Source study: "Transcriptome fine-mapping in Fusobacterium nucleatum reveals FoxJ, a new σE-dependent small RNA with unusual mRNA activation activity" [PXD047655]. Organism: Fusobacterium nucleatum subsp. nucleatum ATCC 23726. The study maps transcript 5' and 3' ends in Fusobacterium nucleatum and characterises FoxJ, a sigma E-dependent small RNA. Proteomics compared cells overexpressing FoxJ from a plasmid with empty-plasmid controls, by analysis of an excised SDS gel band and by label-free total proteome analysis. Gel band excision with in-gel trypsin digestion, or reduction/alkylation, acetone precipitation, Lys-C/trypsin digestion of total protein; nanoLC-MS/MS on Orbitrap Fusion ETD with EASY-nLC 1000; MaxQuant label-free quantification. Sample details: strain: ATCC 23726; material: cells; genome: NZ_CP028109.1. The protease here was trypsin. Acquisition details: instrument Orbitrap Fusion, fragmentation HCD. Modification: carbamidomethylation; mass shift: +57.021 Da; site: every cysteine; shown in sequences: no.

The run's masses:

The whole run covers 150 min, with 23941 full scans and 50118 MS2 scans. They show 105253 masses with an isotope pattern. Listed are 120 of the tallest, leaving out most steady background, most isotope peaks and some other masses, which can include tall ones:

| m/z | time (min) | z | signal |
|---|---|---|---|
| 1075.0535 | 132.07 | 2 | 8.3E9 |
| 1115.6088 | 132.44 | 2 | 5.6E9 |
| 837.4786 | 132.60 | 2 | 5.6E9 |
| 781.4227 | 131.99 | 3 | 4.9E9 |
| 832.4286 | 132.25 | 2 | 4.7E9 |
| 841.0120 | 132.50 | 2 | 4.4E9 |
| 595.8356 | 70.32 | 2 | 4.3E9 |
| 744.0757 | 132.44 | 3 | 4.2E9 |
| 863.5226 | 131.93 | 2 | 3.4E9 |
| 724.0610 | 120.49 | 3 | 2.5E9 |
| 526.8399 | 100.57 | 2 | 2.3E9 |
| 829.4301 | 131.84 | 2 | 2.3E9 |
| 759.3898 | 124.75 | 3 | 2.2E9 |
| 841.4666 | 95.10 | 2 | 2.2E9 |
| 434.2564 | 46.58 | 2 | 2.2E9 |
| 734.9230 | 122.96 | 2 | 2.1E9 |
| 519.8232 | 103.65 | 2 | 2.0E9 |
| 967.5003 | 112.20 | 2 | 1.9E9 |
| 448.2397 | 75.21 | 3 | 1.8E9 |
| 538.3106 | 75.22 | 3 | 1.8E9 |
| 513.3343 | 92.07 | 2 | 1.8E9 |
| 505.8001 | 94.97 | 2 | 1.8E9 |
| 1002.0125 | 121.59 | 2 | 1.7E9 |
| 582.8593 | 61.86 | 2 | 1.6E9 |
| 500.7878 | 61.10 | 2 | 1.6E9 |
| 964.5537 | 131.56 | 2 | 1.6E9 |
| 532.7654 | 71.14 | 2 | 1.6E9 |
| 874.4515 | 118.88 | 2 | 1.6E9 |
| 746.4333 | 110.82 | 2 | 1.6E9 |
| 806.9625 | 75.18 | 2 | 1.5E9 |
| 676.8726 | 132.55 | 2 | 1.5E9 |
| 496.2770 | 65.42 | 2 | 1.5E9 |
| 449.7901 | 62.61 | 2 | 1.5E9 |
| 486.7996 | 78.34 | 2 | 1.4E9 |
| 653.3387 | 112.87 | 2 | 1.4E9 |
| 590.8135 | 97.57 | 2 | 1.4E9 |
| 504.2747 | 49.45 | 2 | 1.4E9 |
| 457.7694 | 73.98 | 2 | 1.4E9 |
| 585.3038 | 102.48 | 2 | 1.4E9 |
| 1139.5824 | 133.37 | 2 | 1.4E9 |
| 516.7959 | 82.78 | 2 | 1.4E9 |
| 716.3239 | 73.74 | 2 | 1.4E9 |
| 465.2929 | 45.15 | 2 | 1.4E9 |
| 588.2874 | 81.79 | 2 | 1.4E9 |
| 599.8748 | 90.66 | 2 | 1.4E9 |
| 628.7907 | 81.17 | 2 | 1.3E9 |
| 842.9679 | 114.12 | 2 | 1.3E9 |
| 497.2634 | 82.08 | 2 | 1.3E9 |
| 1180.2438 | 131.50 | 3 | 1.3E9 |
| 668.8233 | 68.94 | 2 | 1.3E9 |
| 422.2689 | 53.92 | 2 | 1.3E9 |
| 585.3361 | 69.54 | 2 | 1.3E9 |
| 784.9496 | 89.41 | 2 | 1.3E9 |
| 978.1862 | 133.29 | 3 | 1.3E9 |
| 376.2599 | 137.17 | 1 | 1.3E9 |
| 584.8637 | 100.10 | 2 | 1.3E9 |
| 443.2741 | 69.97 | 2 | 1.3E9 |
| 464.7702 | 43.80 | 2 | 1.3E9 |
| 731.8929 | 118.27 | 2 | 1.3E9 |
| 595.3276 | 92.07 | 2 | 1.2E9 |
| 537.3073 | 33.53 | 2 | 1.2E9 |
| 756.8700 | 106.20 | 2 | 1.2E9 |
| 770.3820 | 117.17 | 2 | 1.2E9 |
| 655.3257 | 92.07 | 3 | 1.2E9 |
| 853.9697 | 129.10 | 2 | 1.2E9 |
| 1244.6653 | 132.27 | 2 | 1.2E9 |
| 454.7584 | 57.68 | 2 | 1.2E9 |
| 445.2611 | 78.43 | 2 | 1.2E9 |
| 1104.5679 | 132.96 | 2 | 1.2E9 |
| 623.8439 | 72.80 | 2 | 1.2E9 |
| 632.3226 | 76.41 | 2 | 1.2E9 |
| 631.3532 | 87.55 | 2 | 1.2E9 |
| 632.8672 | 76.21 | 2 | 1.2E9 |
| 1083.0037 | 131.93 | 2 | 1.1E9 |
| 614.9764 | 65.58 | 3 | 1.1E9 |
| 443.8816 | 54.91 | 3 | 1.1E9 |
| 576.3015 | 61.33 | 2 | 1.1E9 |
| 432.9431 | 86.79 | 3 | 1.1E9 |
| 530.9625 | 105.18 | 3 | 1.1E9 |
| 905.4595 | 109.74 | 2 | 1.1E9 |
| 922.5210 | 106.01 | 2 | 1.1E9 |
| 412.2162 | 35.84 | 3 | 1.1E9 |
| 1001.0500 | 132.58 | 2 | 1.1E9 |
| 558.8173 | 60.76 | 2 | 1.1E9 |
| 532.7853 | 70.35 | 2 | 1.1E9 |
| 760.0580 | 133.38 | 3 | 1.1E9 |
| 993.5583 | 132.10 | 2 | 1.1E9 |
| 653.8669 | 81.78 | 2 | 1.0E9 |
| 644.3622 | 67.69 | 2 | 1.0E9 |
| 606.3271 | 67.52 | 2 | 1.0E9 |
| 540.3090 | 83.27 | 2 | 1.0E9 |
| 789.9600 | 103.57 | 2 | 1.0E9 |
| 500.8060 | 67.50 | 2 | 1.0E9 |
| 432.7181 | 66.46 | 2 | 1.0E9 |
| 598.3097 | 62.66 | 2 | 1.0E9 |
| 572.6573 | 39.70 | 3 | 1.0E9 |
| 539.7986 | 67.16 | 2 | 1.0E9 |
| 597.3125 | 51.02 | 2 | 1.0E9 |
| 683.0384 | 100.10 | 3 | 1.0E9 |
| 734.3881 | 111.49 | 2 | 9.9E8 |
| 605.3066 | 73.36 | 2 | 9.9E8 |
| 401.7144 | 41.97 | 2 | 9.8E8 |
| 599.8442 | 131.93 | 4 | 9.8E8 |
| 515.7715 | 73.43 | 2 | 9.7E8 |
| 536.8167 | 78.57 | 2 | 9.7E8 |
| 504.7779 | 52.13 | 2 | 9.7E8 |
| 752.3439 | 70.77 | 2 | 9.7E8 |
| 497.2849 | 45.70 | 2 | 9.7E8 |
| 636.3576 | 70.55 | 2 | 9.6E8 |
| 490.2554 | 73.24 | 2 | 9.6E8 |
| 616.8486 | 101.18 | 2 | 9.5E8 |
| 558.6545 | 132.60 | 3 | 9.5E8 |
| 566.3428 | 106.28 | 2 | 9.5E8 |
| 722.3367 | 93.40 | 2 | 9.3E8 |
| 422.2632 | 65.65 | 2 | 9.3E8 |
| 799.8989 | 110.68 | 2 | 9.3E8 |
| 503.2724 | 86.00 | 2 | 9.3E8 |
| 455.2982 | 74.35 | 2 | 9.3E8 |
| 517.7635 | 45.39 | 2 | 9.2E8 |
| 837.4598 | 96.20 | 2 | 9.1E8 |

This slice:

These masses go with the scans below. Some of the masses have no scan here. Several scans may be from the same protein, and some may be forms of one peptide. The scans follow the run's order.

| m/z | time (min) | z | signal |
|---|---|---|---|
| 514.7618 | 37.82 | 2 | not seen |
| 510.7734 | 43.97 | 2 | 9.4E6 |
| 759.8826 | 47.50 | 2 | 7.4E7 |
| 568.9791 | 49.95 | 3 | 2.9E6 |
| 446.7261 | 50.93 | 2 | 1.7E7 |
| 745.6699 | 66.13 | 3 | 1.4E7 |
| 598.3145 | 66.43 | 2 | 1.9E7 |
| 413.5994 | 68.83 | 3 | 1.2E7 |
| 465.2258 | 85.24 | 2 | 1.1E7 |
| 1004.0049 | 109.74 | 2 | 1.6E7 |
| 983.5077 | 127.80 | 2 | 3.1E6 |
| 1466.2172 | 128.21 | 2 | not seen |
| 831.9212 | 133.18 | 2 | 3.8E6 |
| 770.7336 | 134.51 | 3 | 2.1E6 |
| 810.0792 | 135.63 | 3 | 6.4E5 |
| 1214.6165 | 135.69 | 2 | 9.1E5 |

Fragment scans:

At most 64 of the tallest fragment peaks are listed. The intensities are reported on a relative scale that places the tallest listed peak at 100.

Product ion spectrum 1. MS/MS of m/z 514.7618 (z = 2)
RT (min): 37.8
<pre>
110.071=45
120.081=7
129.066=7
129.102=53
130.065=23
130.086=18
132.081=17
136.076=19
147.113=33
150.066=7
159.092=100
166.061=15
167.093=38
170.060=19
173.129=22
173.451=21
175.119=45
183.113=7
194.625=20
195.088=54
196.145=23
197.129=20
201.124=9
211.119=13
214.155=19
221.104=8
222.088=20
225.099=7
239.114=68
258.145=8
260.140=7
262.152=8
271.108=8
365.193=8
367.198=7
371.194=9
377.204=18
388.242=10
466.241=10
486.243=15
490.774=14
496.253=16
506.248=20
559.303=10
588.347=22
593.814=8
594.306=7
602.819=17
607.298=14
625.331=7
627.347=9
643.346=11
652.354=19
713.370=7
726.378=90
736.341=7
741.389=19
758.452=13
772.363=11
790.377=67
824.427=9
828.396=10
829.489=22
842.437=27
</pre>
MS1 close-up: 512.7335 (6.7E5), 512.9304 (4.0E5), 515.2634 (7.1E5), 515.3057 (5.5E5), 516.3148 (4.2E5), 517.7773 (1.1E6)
What it could be:
* WTNLHTEK - probable, 95%
Source protein: DNA-binding helix-turn-helix protein (HMPREF0397_0200, D5RAG5)
Peak assignments:
* 110.071 = imm H
* 129.102 = y1-H2O
* 130.086 = y1-NH3
* 147.113 = y1
* 159.092 = imm W
* 258.145 = y2-H2O
* 260.140 = a2
* 365.193 = NLH internal
* 377.204 = y3
* 466.241 = TNLH internal
* 496.253 = y4-H2O
* 506.248 = parent-NH3(2+)
* 627.347 = y5
* 736.341 = b6-NH3
* 741.389 = y6
* 824.427 = y7-H2O
* 842.437 = y7

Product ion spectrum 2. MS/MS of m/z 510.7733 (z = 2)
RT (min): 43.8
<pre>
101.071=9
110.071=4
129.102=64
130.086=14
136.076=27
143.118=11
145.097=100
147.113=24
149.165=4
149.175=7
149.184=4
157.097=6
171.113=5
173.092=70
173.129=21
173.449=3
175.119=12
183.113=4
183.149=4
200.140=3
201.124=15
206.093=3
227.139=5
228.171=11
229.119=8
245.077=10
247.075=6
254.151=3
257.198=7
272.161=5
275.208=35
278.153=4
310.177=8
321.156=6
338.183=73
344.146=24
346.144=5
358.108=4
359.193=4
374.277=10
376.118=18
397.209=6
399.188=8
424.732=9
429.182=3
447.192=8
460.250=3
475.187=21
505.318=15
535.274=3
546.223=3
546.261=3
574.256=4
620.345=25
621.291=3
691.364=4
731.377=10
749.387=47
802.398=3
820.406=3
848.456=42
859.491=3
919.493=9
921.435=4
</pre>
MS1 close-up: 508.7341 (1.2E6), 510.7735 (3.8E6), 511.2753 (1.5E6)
What it could be:
* TAVEDMVKK - secure, 99%
Source protein: Uncharacterized protein (HMPREF0397_0674, D5RBT9)
Peak assignments:
* 129.102 = y1-H2O
* 130.086 = y1-NH3
* 143.118 = AV-CO internal
* 145.097 = a2
* 147.113 = y1
* 171.113 = AV internal
* 173.092 = b2
* 201.124 = VE-CO internal
* 228.171 = VK internal
* 229.119 = VE internal
* 245.077 = ED internal
* 247.075 = DM internal
* 254.151 = b3-H2O
* 257.198 = y2-H2O
* 272.161 = b3
* 275.208 = y2
* 344.146 = VED internal
* 346.144 = DMV internal
* 358.108 = EDM-H2O internal
* 374.277 = y3
* 376.118 = EDM internal
* 424.732 = y7(2+)
* 460.250 = y8(2+)
* 475.187 = VEDM internal
* 505.318 = y4
* 620.345 = y5
* 731.377 = y6-H2O
* 749.387 = y6
* 848.456 = y7
* 919.493 = y8

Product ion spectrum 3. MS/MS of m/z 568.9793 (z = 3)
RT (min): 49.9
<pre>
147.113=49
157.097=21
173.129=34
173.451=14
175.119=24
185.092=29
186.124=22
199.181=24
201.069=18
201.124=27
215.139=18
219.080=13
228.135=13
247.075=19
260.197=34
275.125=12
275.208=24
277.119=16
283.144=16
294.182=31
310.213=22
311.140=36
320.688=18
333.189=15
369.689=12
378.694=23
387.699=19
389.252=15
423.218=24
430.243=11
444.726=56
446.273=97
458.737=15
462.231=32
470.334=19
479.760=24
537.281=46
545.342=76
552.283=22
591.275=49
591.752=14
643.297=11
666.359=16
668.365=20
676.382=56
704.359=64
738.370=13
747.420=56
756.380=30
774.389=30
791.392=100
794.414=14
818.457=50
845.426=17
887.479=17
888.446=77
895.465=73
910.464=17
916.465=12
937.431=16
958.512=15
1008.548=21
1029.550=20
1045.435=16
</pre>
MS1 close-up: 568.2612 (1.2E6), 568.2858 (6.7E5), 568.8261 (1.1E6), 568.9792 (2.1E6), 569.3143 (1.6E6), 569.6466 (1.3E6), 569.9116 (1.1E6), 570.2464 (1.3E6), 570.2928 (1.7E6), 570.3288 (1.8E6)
What it could be:
* IPHHSTTLAAMVGGGKK - secure, 99%
Source protein: Mg chelatase-like protein (comM, D5RF98)
Peak assignments:
* 147.113 = y1
* 275.208 = y2
* 378.694 = b7-H2O(2+)
* 387.699 = b7(2+)
* 389.252 = y4
* 446.273 = y5
* 479.760 = b9(2+)
* 545.342 = y6
* 676.382 = y7
* 747.420 = y8
* 756.380 = b7-H2O
* 774.389 = b7
* 818.457 = y9
* 887.479 = b8
* 958.512 = b9
* 1029.550 = b10
Looks chimeric with: MDPSLEEASR [z=2] - y1 175.119, b2 247.075, y3 333.189, y4 462.231, y5 591.275, y6 704.359, y7 791.392, y8 888.446

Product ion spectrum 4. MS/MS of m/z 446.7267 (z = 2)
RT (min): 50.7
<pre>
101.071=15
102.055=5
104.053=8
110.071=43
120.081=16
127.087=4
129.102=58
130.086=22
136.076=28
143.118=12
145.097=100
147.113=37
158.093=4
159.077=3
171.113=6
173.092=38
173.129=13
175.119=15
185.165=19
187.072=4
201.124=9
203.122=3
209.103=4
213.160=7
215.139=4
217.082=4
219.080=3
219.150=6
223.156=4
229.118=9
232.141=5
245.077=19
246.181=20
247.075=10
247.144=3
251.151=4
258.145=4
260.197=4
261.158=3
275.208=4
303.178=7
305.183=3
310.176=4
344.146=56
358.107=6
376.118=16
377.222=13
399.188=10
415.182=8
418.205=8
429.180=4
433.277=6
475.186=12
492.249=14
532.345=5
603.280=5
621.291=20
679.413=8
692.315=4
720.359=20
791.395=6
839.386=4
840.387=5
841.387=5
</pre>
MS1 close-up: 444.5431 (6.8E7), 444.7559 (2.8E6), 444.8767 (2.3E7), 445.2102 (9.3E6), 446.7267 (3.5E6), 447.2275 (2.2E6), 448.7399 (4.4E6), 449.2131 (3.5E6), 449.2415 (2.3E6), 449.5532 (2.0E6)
Against scan 2, the neutral mass is about 128.09 Da lighter. The peaks in common include scan 2's b2 and y1. Moved by the same mass: that scan's y3 to 246.181 (y2 here), y4 to 377.222 (y3 here), y5 to 492.249 (y4 here), y6 to 621.291 (y5 here), y7 to 720.359 (y6 here).
What it could be:
* TAVEDMVK - secure, 99%
Source protein: Uncharacterized protein (HMPREF0397_0674, D5RBT9)
Peak assignments:
* 102.055 = imm E
* 104.053 = imm M
* 129.102 = y1-H2O
* 130.086 = y1-NH3
* 145.097 = a2
* 147.113 = y1
* 173.092 = b2
* 246.181 = y2
* 344.146 = VED internal
* 358.107 = EDM-H2O internal
* 376.118 = EDM internal
* 377.222 = y3
* 415.182 = AVED internal
* 475.186 = VEDM internal
* 492.249 = y4
* 603.280 = y5-H2O
* 621.291 = y5
* 720.359 = y6
* 791.395 = y7

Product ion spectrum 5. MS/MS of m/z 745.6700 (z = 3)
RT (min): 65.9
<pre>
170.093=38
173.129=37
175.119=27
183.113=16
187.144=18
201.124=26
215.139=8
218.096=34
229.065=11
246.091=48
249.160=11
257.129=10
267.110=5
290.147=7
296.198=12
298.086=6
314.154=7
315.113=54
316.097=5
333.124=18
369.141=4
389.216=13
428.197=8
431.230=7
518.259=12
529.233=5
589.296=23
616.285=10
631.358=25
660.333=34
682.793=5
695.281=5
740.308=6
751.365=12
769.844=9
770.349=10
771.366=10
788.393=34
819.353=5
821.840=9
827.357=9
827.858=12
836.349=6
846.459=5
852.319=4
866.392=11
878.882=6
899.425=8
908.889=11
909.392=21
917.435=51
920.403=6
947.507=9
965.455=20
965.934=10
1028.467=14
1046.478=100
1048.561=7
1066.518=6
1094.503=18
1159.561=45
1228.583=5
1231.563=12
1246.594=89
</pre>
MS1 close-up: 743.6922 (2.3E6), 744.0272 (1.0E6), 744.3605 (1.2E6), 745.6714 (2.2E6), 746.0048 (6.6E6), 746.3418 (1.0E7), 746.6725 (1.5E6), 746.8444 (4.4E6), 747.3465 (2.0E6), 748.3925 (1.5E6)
What it could be: no reliable match
Some peaks fit a peptide that may have been co-isolated: NMSIEEQAAEVDR [z=2] - y1 175.119, b2 246.091, y2 290.147, b3 333.124, y3 389.216, y4 518.259, y5 589.296, y6 660.333, y7 788.393, y8 917.435, y9 1046.478, y10 1159.561, y11 1246.594

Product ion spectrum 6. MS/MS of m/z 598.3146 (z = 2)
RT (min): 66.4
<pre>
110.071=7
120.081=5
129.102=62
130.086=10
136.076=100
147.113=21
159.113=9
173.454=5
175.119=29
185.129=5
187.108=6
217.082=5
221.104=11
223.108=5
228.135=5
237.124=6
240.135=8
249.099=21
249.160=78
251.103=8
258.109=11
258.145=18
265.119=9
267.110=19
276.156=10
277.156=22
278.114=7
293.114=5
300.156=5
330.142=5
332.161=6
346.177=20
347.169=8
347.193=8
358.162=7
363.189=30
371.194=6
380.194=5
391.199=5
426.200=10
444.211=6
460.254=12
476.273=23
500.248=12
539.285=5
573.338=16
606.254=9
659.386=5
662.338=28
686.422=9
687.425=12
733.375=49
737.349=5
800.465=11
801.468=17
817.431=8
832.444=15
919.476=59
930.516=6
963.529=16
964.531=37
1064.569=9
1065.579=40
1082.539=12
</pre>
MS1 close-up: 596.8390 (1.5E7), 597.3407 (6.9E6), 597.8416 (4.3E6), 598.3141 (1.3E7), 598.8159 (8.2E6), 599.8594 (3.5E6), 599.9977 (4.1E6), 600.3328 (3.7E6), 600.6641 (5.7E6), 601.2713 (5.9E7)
What it could be:
* IYSVAGELSEK - secure, 99%
Source protein: Mg chelatase-like protein (comM, D5RF98)
Peak assignments:
* 129.102 = y1-H2O
* 130.086 = y1-NH3
* 136.076 = imm Y
* 147.113 = y1
* 159.113 = SV-CO internal
* 187.108 = SV internal
* 217.082 = SE internal
* 223.108 = YS-CO internal
* 228.135 = VAG internal
* 249.160 = a2
* 251.103 = YS internal
* 258.109 = AGE internal
* 258.145 = y2-H2O
* 276.156 = y2
* 277.156 = b2
* 300.156 = GEL internal
* 346.177 = b3-H2O
* 363.189 = y3
* 371.194 = AGEL internal
* 476.273 = y4
* 662.338 = y6
* 733.375 = y7
* 832.444 = y8
* 919.476 = y9
* 1082.539 = y10
Looks chimeric with: KTYNLLIGDR [z=2] - y1 175.119, y3 347.169, y4 460.254, y5 573.338, y6 686.422, y7 800.465, y8 963.529

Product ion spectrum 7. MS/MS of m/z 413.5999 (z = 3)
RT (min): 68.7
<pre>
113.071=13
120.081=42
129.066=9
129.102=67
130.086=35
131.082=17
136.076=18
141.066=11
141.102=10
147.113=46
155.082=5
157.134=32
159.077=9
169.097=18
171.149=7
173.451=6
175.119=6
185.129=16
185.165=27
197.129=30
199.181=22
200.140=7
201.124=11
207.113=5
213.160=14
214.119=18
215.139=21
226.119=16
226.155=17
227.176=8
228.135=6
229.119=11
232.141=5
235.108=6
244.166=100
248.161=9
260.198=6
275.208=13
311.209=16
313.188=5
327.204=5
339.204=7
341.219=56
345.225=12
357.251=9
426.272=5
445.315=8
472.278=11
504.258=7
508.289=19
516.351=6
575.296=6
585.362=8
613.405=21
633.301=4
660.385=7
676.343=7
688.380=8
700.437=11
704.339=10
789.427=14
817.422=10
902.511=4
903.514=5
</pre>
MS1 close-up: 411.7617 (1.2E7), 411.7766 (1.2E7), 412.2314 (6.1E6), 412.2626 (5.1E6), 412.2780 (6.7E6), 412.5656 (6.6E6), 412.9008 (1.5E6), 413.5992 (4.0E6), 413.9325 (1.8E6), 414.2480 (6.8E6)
What it could be:
* IVVNLSPAGIKK - secure, 99%
Source protein: Mg chelatase-like protein (comM, D5RF98)
Peak assignments:
* 129.102 = y1-H2O
* 130.086 = y1-NH3
* 147.113 = y1
* 185.165 = a2
* 213.160 = b2
* 275.208 = y2
* 426.272 = b4
* 445.315 = y4
* 516.351 = y5
* 613.405 = y6
* 700.437 = y7

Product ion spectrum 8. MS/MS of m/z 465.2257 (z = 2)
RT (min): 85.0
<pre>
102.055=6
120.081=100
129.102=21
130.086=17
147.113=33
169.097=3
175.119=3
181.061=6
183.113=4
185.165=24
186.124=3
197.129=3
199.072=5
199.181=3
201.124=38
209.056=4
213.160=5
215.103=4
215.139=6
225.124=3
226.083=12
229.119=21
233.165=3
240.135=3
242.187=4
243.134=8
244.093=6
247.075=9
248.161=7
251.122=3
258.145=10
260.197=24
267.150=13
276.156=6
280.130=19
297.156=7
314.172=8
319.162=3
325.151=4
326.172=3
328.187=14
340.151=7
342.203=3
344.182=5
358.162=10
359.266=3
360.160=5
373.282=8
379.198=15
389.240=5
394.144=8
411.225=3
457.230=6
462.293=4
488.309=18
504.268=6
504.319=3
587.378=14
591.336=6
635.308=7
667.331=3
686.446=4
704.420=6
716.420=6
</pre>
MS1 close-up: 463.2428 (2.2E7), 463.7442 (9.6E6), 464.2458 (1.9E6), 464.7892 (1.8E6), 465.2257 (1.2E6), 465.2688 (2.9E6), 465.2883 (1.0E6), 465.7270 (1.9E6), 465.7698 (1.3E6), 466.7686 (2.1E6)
What it could be:
* FFMDLEK - secure, 99%
Source protein: DNA-binding helix-turn-helix protein (HMPREF0397_0200, D5RAG5)
Peak assignments:
* 102.055 = imm E
* 120.081 = imm F
* 129.102 = y1-H2O
* 130.086 = y1-NH3
* 147.113 = y1
* 258.145 = y2-H2O
* 267.150 = a2
* 276.156 = y2
* 340.151 = DLE-H2O internal
* 358.162 = DLE internal
* 360.160 = MDL internal
* 389.240 = y3
* 394.144 = FMD internal
* 504.268 = y4
* 635.308 = y5

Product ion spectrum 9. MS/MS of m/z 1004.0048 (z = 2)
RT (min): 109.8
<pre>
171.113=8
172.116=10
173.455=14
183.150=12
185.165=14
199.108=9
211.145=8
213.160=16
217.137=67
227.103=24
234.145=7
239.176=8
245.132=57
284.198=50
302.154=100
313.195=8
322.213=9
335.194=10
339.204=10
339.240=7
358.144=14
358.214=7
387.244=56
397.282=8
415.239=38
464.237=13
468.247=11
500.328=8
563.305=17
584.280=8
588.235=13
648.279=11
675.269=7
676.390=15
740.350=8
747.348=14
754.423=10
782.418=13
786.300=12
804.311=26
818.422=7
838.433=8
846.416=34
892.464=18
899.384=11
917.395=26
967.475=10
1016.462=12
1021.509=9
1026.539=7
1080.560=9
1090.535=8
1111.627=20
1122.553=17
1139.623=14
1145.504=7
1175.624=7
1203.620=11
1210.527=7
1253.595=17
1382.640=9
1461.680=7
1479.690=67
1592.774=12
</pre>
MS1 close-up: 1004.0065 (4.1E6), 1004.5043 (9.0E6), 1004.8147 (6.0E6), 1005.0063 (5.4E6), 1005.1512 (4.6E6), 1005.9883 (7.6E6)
What it could be:
* MIGILPEMTESEIVESTK - secure, 99%
Source protein: Mg chelatase-like protein (comM, D5RF98)
Peak assignments:
* 171.113 = IG internal
* 183.150 = LP-CO internal
* 185.165 = IV-CO internal
* 199.108 = PE-CO internal
* 211.145 = LP internal
* 213.160 = IV internal
* 217.137 = a2
* 227.103 = PE internal
* 245.132 = b2
* 284.198 = IGI internal
* 302.154 = b3
* 335.194 = y3
* 358.144 = PEM internal
* 387.244 = a4
* 397.282 = IGIL internal
* 415.239 = b4
* 464.237 = y4
* 563.305 = y5
* 588.235 = PEMTE internal
* 675.269 = PEMTES internal
* 676.390 = y6
* 740.350 = y13(2+)
* 754.423 = b7
* 892.464 = y8
* 1021.509 = y9
* 1122.553 = y10
* 1253.595 = y11
* 1382.640 = y12
* 1461.680 = y13-H2O
* 1479.690 = y13
* 1592.774 = y14
Looks chimeric with: RM(+15.99)GATDVVPFLPIQEMTTEECNEISK [z=3] - y2 234.145, b6 648.279, b7 747.348, b8 846.416, b10 1090.535, b11 1203.620, y10 1210.527

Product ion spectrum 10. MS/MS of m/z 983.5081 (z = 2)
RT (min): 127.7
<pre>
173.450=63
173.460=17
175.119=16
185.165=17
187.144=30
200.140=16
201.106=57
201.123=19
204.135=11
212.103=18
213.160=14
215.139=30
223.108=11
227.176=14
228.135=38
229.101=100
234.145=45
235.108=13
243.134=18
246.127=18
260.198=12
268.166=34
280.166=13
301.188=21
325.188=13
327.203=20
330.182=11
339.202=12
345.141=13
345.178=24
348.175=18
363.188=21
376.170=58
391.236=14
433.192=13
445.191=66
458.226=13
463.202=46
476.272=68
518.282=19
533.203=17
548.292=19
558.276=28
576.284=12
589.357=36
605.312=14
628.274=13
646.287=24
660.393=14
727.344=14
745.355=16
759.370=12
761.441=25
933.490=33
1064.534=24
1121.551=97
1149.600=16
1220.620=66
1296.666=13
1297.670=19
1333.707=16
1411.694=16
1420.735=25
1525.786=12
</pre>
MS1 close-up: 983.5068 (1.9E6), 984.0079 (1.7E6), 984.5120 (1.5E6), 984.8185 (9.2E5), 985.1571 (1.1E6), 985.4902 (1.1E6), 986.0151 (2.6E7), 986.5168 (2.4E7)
What it could be:
* GLPMFSIVGMGDTAILESK - secure, 99%
Source protein: Mg chelatase-like protein (comM, D5RF98)
Peak assignments:
* 234.145 = y2
* 268.166 = b3
* 345.141 = GDTA internal
* 345.178 = y3-H2O
* 363.188 = y3
* 376.170 = PMF internal
* 463.202 = PMFS internal
* 476.272 = y4
* 576.284 = PMFSI internal
* 589.357 = y5
* 660.393 = y6
* 761.441 = y7
* 933.490 = y9
* 1064.534 = y10
* 1121.551 = y11
* 1220.620 = y12
* 1333.707 = y13
* 1420.735 = y14

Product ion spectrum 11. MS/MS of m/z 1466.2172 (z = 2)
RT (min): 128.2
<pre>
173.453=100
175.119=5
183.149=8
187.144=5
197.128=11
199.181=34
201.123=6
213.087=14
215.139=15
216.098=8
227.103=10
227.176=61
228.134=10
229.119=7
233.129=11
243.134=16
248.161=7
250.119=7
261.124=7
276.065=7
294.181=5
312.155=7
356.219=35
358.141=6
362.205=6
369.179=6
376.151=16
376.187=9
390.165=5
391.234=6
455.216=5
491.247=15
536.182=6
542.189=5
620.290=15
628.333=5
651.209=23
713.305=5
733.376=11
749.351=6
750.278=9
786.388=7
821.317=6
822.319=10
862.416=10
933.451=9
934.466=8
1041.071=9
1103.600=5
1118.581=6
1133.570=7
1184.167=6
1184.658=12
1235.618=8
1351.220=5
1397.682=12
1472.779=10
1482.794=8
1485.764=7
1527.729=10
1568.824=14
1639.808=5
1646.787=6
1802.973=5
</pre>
What it could be: unknown
Some peaks fit a peptide that may have been co-isolated: ILEIPYDCDVALEYTSLAELEENTK [z=2] - b2 227.176, y2 248.161, b3 356.219, y3 362.205, y4 491.247, y5 620.290, y6 733.376, y7 862.416, y8 933.451, y10 1133.570, y12 1397.682, y14 1639.808

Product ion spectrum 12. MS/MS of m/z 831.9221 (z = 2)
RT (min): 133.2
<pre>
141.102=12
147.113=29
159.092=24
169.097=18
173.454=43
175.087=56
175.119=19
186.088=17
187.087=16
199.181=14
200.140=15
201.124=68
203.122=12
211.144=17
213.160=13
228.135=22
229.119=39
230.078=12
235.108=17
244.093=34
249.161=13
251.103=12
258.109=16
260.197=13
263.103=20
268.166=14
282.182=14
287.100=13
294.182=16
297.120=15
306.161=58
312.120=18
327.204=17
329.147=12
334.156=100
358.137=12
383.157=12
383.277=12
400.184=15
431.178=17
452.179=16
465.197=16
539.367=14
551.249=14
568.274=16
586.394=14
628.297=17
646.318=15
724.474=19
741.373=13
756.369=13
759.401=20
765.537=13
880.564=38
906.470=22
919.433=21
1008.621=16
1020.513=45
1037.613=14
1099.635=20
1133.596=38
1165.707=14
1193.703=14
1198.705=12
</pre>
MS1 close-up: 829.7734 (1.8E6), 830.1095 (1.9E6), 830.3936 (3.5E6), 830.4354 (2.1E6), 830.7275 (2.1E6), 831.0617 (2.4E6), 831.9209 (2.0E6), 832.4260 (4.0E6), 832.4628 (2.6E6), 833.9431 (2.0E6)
What it could be:
* DISDVINFIENEVR - secure, 99%
Source protein: Mg chelatase-like protein (comM, D5RF98)
Peak assignments:
* 175.119 = y1
* 201.124 = a2
* 229.119 = b2
* 327.204 = VIN internal
* 431.178 = b4
* 646.318 = y5
* 759.401 = y6
* 906.470 = y7
* 1020.513 = y8
* 1133.596 = y9
Looks chimeric with: QAEASVLFDFADYIYSNNFFK [z=3] - y1 147.113, y2 294.182, b3 329.147, b4 400.184, y6 756.369, y7 919.433

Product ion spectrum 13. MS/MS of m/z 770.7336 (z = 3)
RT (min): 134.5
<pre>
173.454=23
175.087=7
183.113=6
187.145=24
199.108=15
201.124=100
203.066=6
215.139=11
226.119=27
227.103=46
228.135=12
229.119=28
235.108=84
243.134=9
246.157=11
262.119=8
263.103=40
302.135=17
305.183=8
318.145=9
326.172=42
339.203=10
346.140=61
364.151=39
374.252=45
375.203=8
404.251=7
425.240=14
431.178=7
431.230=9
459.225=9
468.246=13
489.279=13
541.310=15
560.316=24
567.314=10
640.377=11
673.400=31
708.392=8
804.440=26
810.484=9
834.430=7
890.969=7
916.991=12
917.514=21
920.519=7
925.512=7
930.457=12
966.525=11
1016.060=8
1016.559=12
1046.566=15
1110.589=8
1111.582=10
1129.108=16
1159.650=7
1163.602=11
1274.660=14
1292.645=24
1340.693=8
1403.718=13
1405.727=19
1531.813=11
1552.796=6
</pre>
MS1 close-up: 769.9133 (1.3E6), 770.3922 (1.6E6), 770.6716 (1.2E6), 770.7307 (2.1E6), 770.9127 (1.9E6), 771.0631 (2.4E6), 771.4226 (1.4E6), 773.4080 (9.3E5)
What it could be:
* DISDVINFIENEVRLEFEK at M+1 - uncertain, 55%
* DISDVIN(+0.98)FIENEVRLEFEK - outside chance, 20%
Either deamidation, or the instrument picked a heavier isotope.
Source protein: Mg chelatase-like protein (comM, D5RF98), if the peptide is right
Peak assignments (first sequence):
* 201.124 = a2
* 229.119 = b2
* 302.135 = SDV internal
* 375.203 = INF internal
* 431.178 = b4
* 920.519 = y7
* 1163.602 = y9
* 1292.645 = y10
* 1405.727 = y11
* 1552.796 = y12

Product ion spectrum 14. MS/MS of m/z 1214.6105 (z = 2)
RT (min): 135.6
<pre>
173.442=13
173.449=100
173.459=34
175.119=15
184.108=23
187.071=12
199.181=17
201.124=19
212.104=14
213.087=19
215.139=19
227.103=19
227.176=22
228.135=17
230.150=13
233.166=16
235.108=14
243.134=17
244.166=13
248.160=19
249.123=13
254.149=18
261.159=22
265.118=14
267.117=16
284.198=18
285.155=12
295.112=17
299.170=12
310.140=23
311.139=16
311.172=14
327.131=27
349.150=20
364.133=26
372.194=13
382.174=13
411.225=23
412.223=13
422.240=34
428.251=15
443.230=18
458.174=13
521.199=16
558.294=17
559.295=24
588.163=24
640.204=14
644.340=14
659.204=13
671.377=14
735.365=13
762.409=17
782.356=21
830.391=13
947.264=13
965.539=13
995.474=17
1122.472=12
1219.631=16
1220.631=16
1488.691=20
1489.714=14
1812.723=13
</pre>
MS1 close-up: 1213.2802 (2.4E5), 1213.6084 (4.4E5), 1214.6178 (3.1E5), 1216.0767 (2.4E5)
What it could be:
* NPPDNMINSLISFVNTLFYTK - probable, 90%
Source protein: CRISPR-associated endonuclease Cas1 (cas1, Q8RED1)
Peak assignments:
* 184.108 = a2
* 212.104 = b2
* 230.150 = y2-H2O
* 248.160 = y2
* 411.225 = y3
* 521.199 = b5-NH3
* 558.294 = y4
* 671.377 = y5
* 782.356 = b7
* 1219.631 = y10
* 1220.631 = y10+i

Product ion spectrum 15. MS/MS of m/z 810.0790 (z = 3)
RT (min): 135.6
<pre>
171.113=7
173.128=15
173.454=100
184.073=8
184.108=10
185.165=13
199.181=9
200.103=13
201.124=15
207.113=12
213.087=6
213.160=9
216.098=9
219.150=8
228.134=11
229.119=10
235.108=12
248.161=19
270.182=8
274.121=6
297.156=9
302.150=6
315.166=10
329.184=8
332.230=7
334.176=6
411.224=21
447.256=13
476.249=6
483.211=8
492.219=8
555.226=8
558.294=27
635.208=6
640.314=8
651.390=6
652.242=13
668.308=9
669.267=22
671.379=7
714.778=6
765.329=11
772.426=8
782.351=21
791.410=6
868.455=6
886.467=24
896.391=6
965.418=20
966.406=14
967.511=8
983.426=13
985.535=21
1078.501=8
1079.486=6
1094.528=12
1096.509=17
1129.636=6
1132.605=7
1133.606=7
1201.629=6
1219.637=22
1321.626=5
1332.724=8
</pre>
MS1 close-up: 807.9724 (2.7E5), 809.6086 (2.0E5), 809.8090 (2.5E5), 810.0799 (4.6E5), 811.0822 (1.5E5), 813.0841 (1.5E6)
Same neutral mass as scan 14, at another charge and at about the same time. The peaks in common include scan 14's b7, y2, y3, y4, y5 and y10.
What it could be:
* NPPDNMINSLISFVNTLFYTK - secure, 99%
Source protein: CRISPR-associated endonuclease Cas1 (cas1, Q8RED1)
Peak assignments:
* 173.128 = SL-CO internal
* 184.108 = a2
* 201.124 = SL internal
* 207.113 = SF-CO internal
* 213.087 = PD internal
* 216.098 = NT internal
* 228.134 = IN internal
* 235.108 = SF internal
* 248.161 = y2
* 297.156 = INS-H2O internal
* 315.166 = INS internal
* 329.184 = NTL internal
* 334.176 = SFV internal
* 411.224 = y3
* 476.249 = NTLF internal
* 555.226 = PPDNM internal
* 558.294 = y4
* 652.242 = b6-NH3
* 668.308 = PPDNMI internal
* 669.267 = b6
* 671.379 = y5
* 765.329 = b7-NH3
* 772.426 = y6
* 782.351 = b7
* 868.455 = y7-H2O
* 886.467 = y7
* 896.391 = b8
* 965.418 = b9-H2O
* 966.406 = b9-NH3
* 983.426 = b9
* 985.535 = y8
* 1078.501 = b10-H2O
* 1079.486 = b10-NH3
* 1096.509 = b10
* 1132.605 = y9
* 1133.606 = y9+i
* 1201.629 = y10-H2O
* 1219.637 = y10
* 1332.724 = y11

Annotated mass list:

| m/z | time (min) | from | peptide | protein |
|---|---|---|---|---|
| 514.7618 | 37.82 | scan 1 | WTNLHTEK | DNA-binding helix-turn-helix protein (D5RAG5) |
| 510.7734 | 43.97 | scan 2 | TAVEDMVKK | Uncharacterized protein (D5RBT9) |
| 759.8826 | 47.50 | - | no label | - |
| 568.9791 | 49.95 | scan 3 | IPHHSTTLAAMVGGGKK | comM |
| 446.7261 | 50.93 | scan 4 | TAVEDMVK | Uncharacterized protein (D5RBT9) |
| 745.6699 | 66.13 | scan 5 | no label | - |
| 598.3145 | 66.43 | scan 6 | IYSVAGELSEK | comM |
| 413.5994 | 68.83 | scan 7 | IVVNLSPAGIKK | comM |
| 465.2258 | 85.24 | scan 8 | FFMDLEK | DNA-binding helix-turn-helix protein (D5RAG5) |
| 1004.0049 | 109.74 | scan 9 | MIGILPEMTESEIVESTK | comM |
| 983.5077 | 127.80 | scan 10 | GLPMFSIVGMGDTAILESK | comM |
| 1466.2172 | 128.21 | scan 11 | no label | - |
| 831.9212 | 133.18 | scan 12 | DISDVINFIENEVR | comM |
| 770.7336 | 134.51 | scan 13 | DISDVINFIENEVRLEFEK at M+1 (uncertain) | comM, if the peptide is right |
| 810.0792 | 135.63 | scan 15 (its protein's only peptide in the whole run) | NPPDNMINSLISFVNTLFYTK | cas1 (rests on one peptide) |
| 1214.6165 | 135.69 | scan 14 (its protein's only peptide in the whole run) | NPPDNMINSLISFVNTLFYTK | cas1 (rests on one peptide) |

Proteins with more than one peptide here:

- Scans 1 and 8: 2 peptides of DNA-binding helix-turn-helix protein (HMPREF0397_0200, D5RAG5). These scans cover residues 85-91 and 186-193 of its 205 residues.
- Scans 2 and 4: 2 peptides of Uncharacterized protein (HMPREF0397_0674, D5RBT9). These scans cover residues 86-94 of its 144 residues.
- Scans 3, 6, 7, 9, 10 and 12: 6 peptides of Mg chelatase-like protein (comM, D5RF98). These scans cover residues 27-45, 64-75, 161-174, 232-260 and 271-287 of its 499 residues. Scan 13 may belong here too.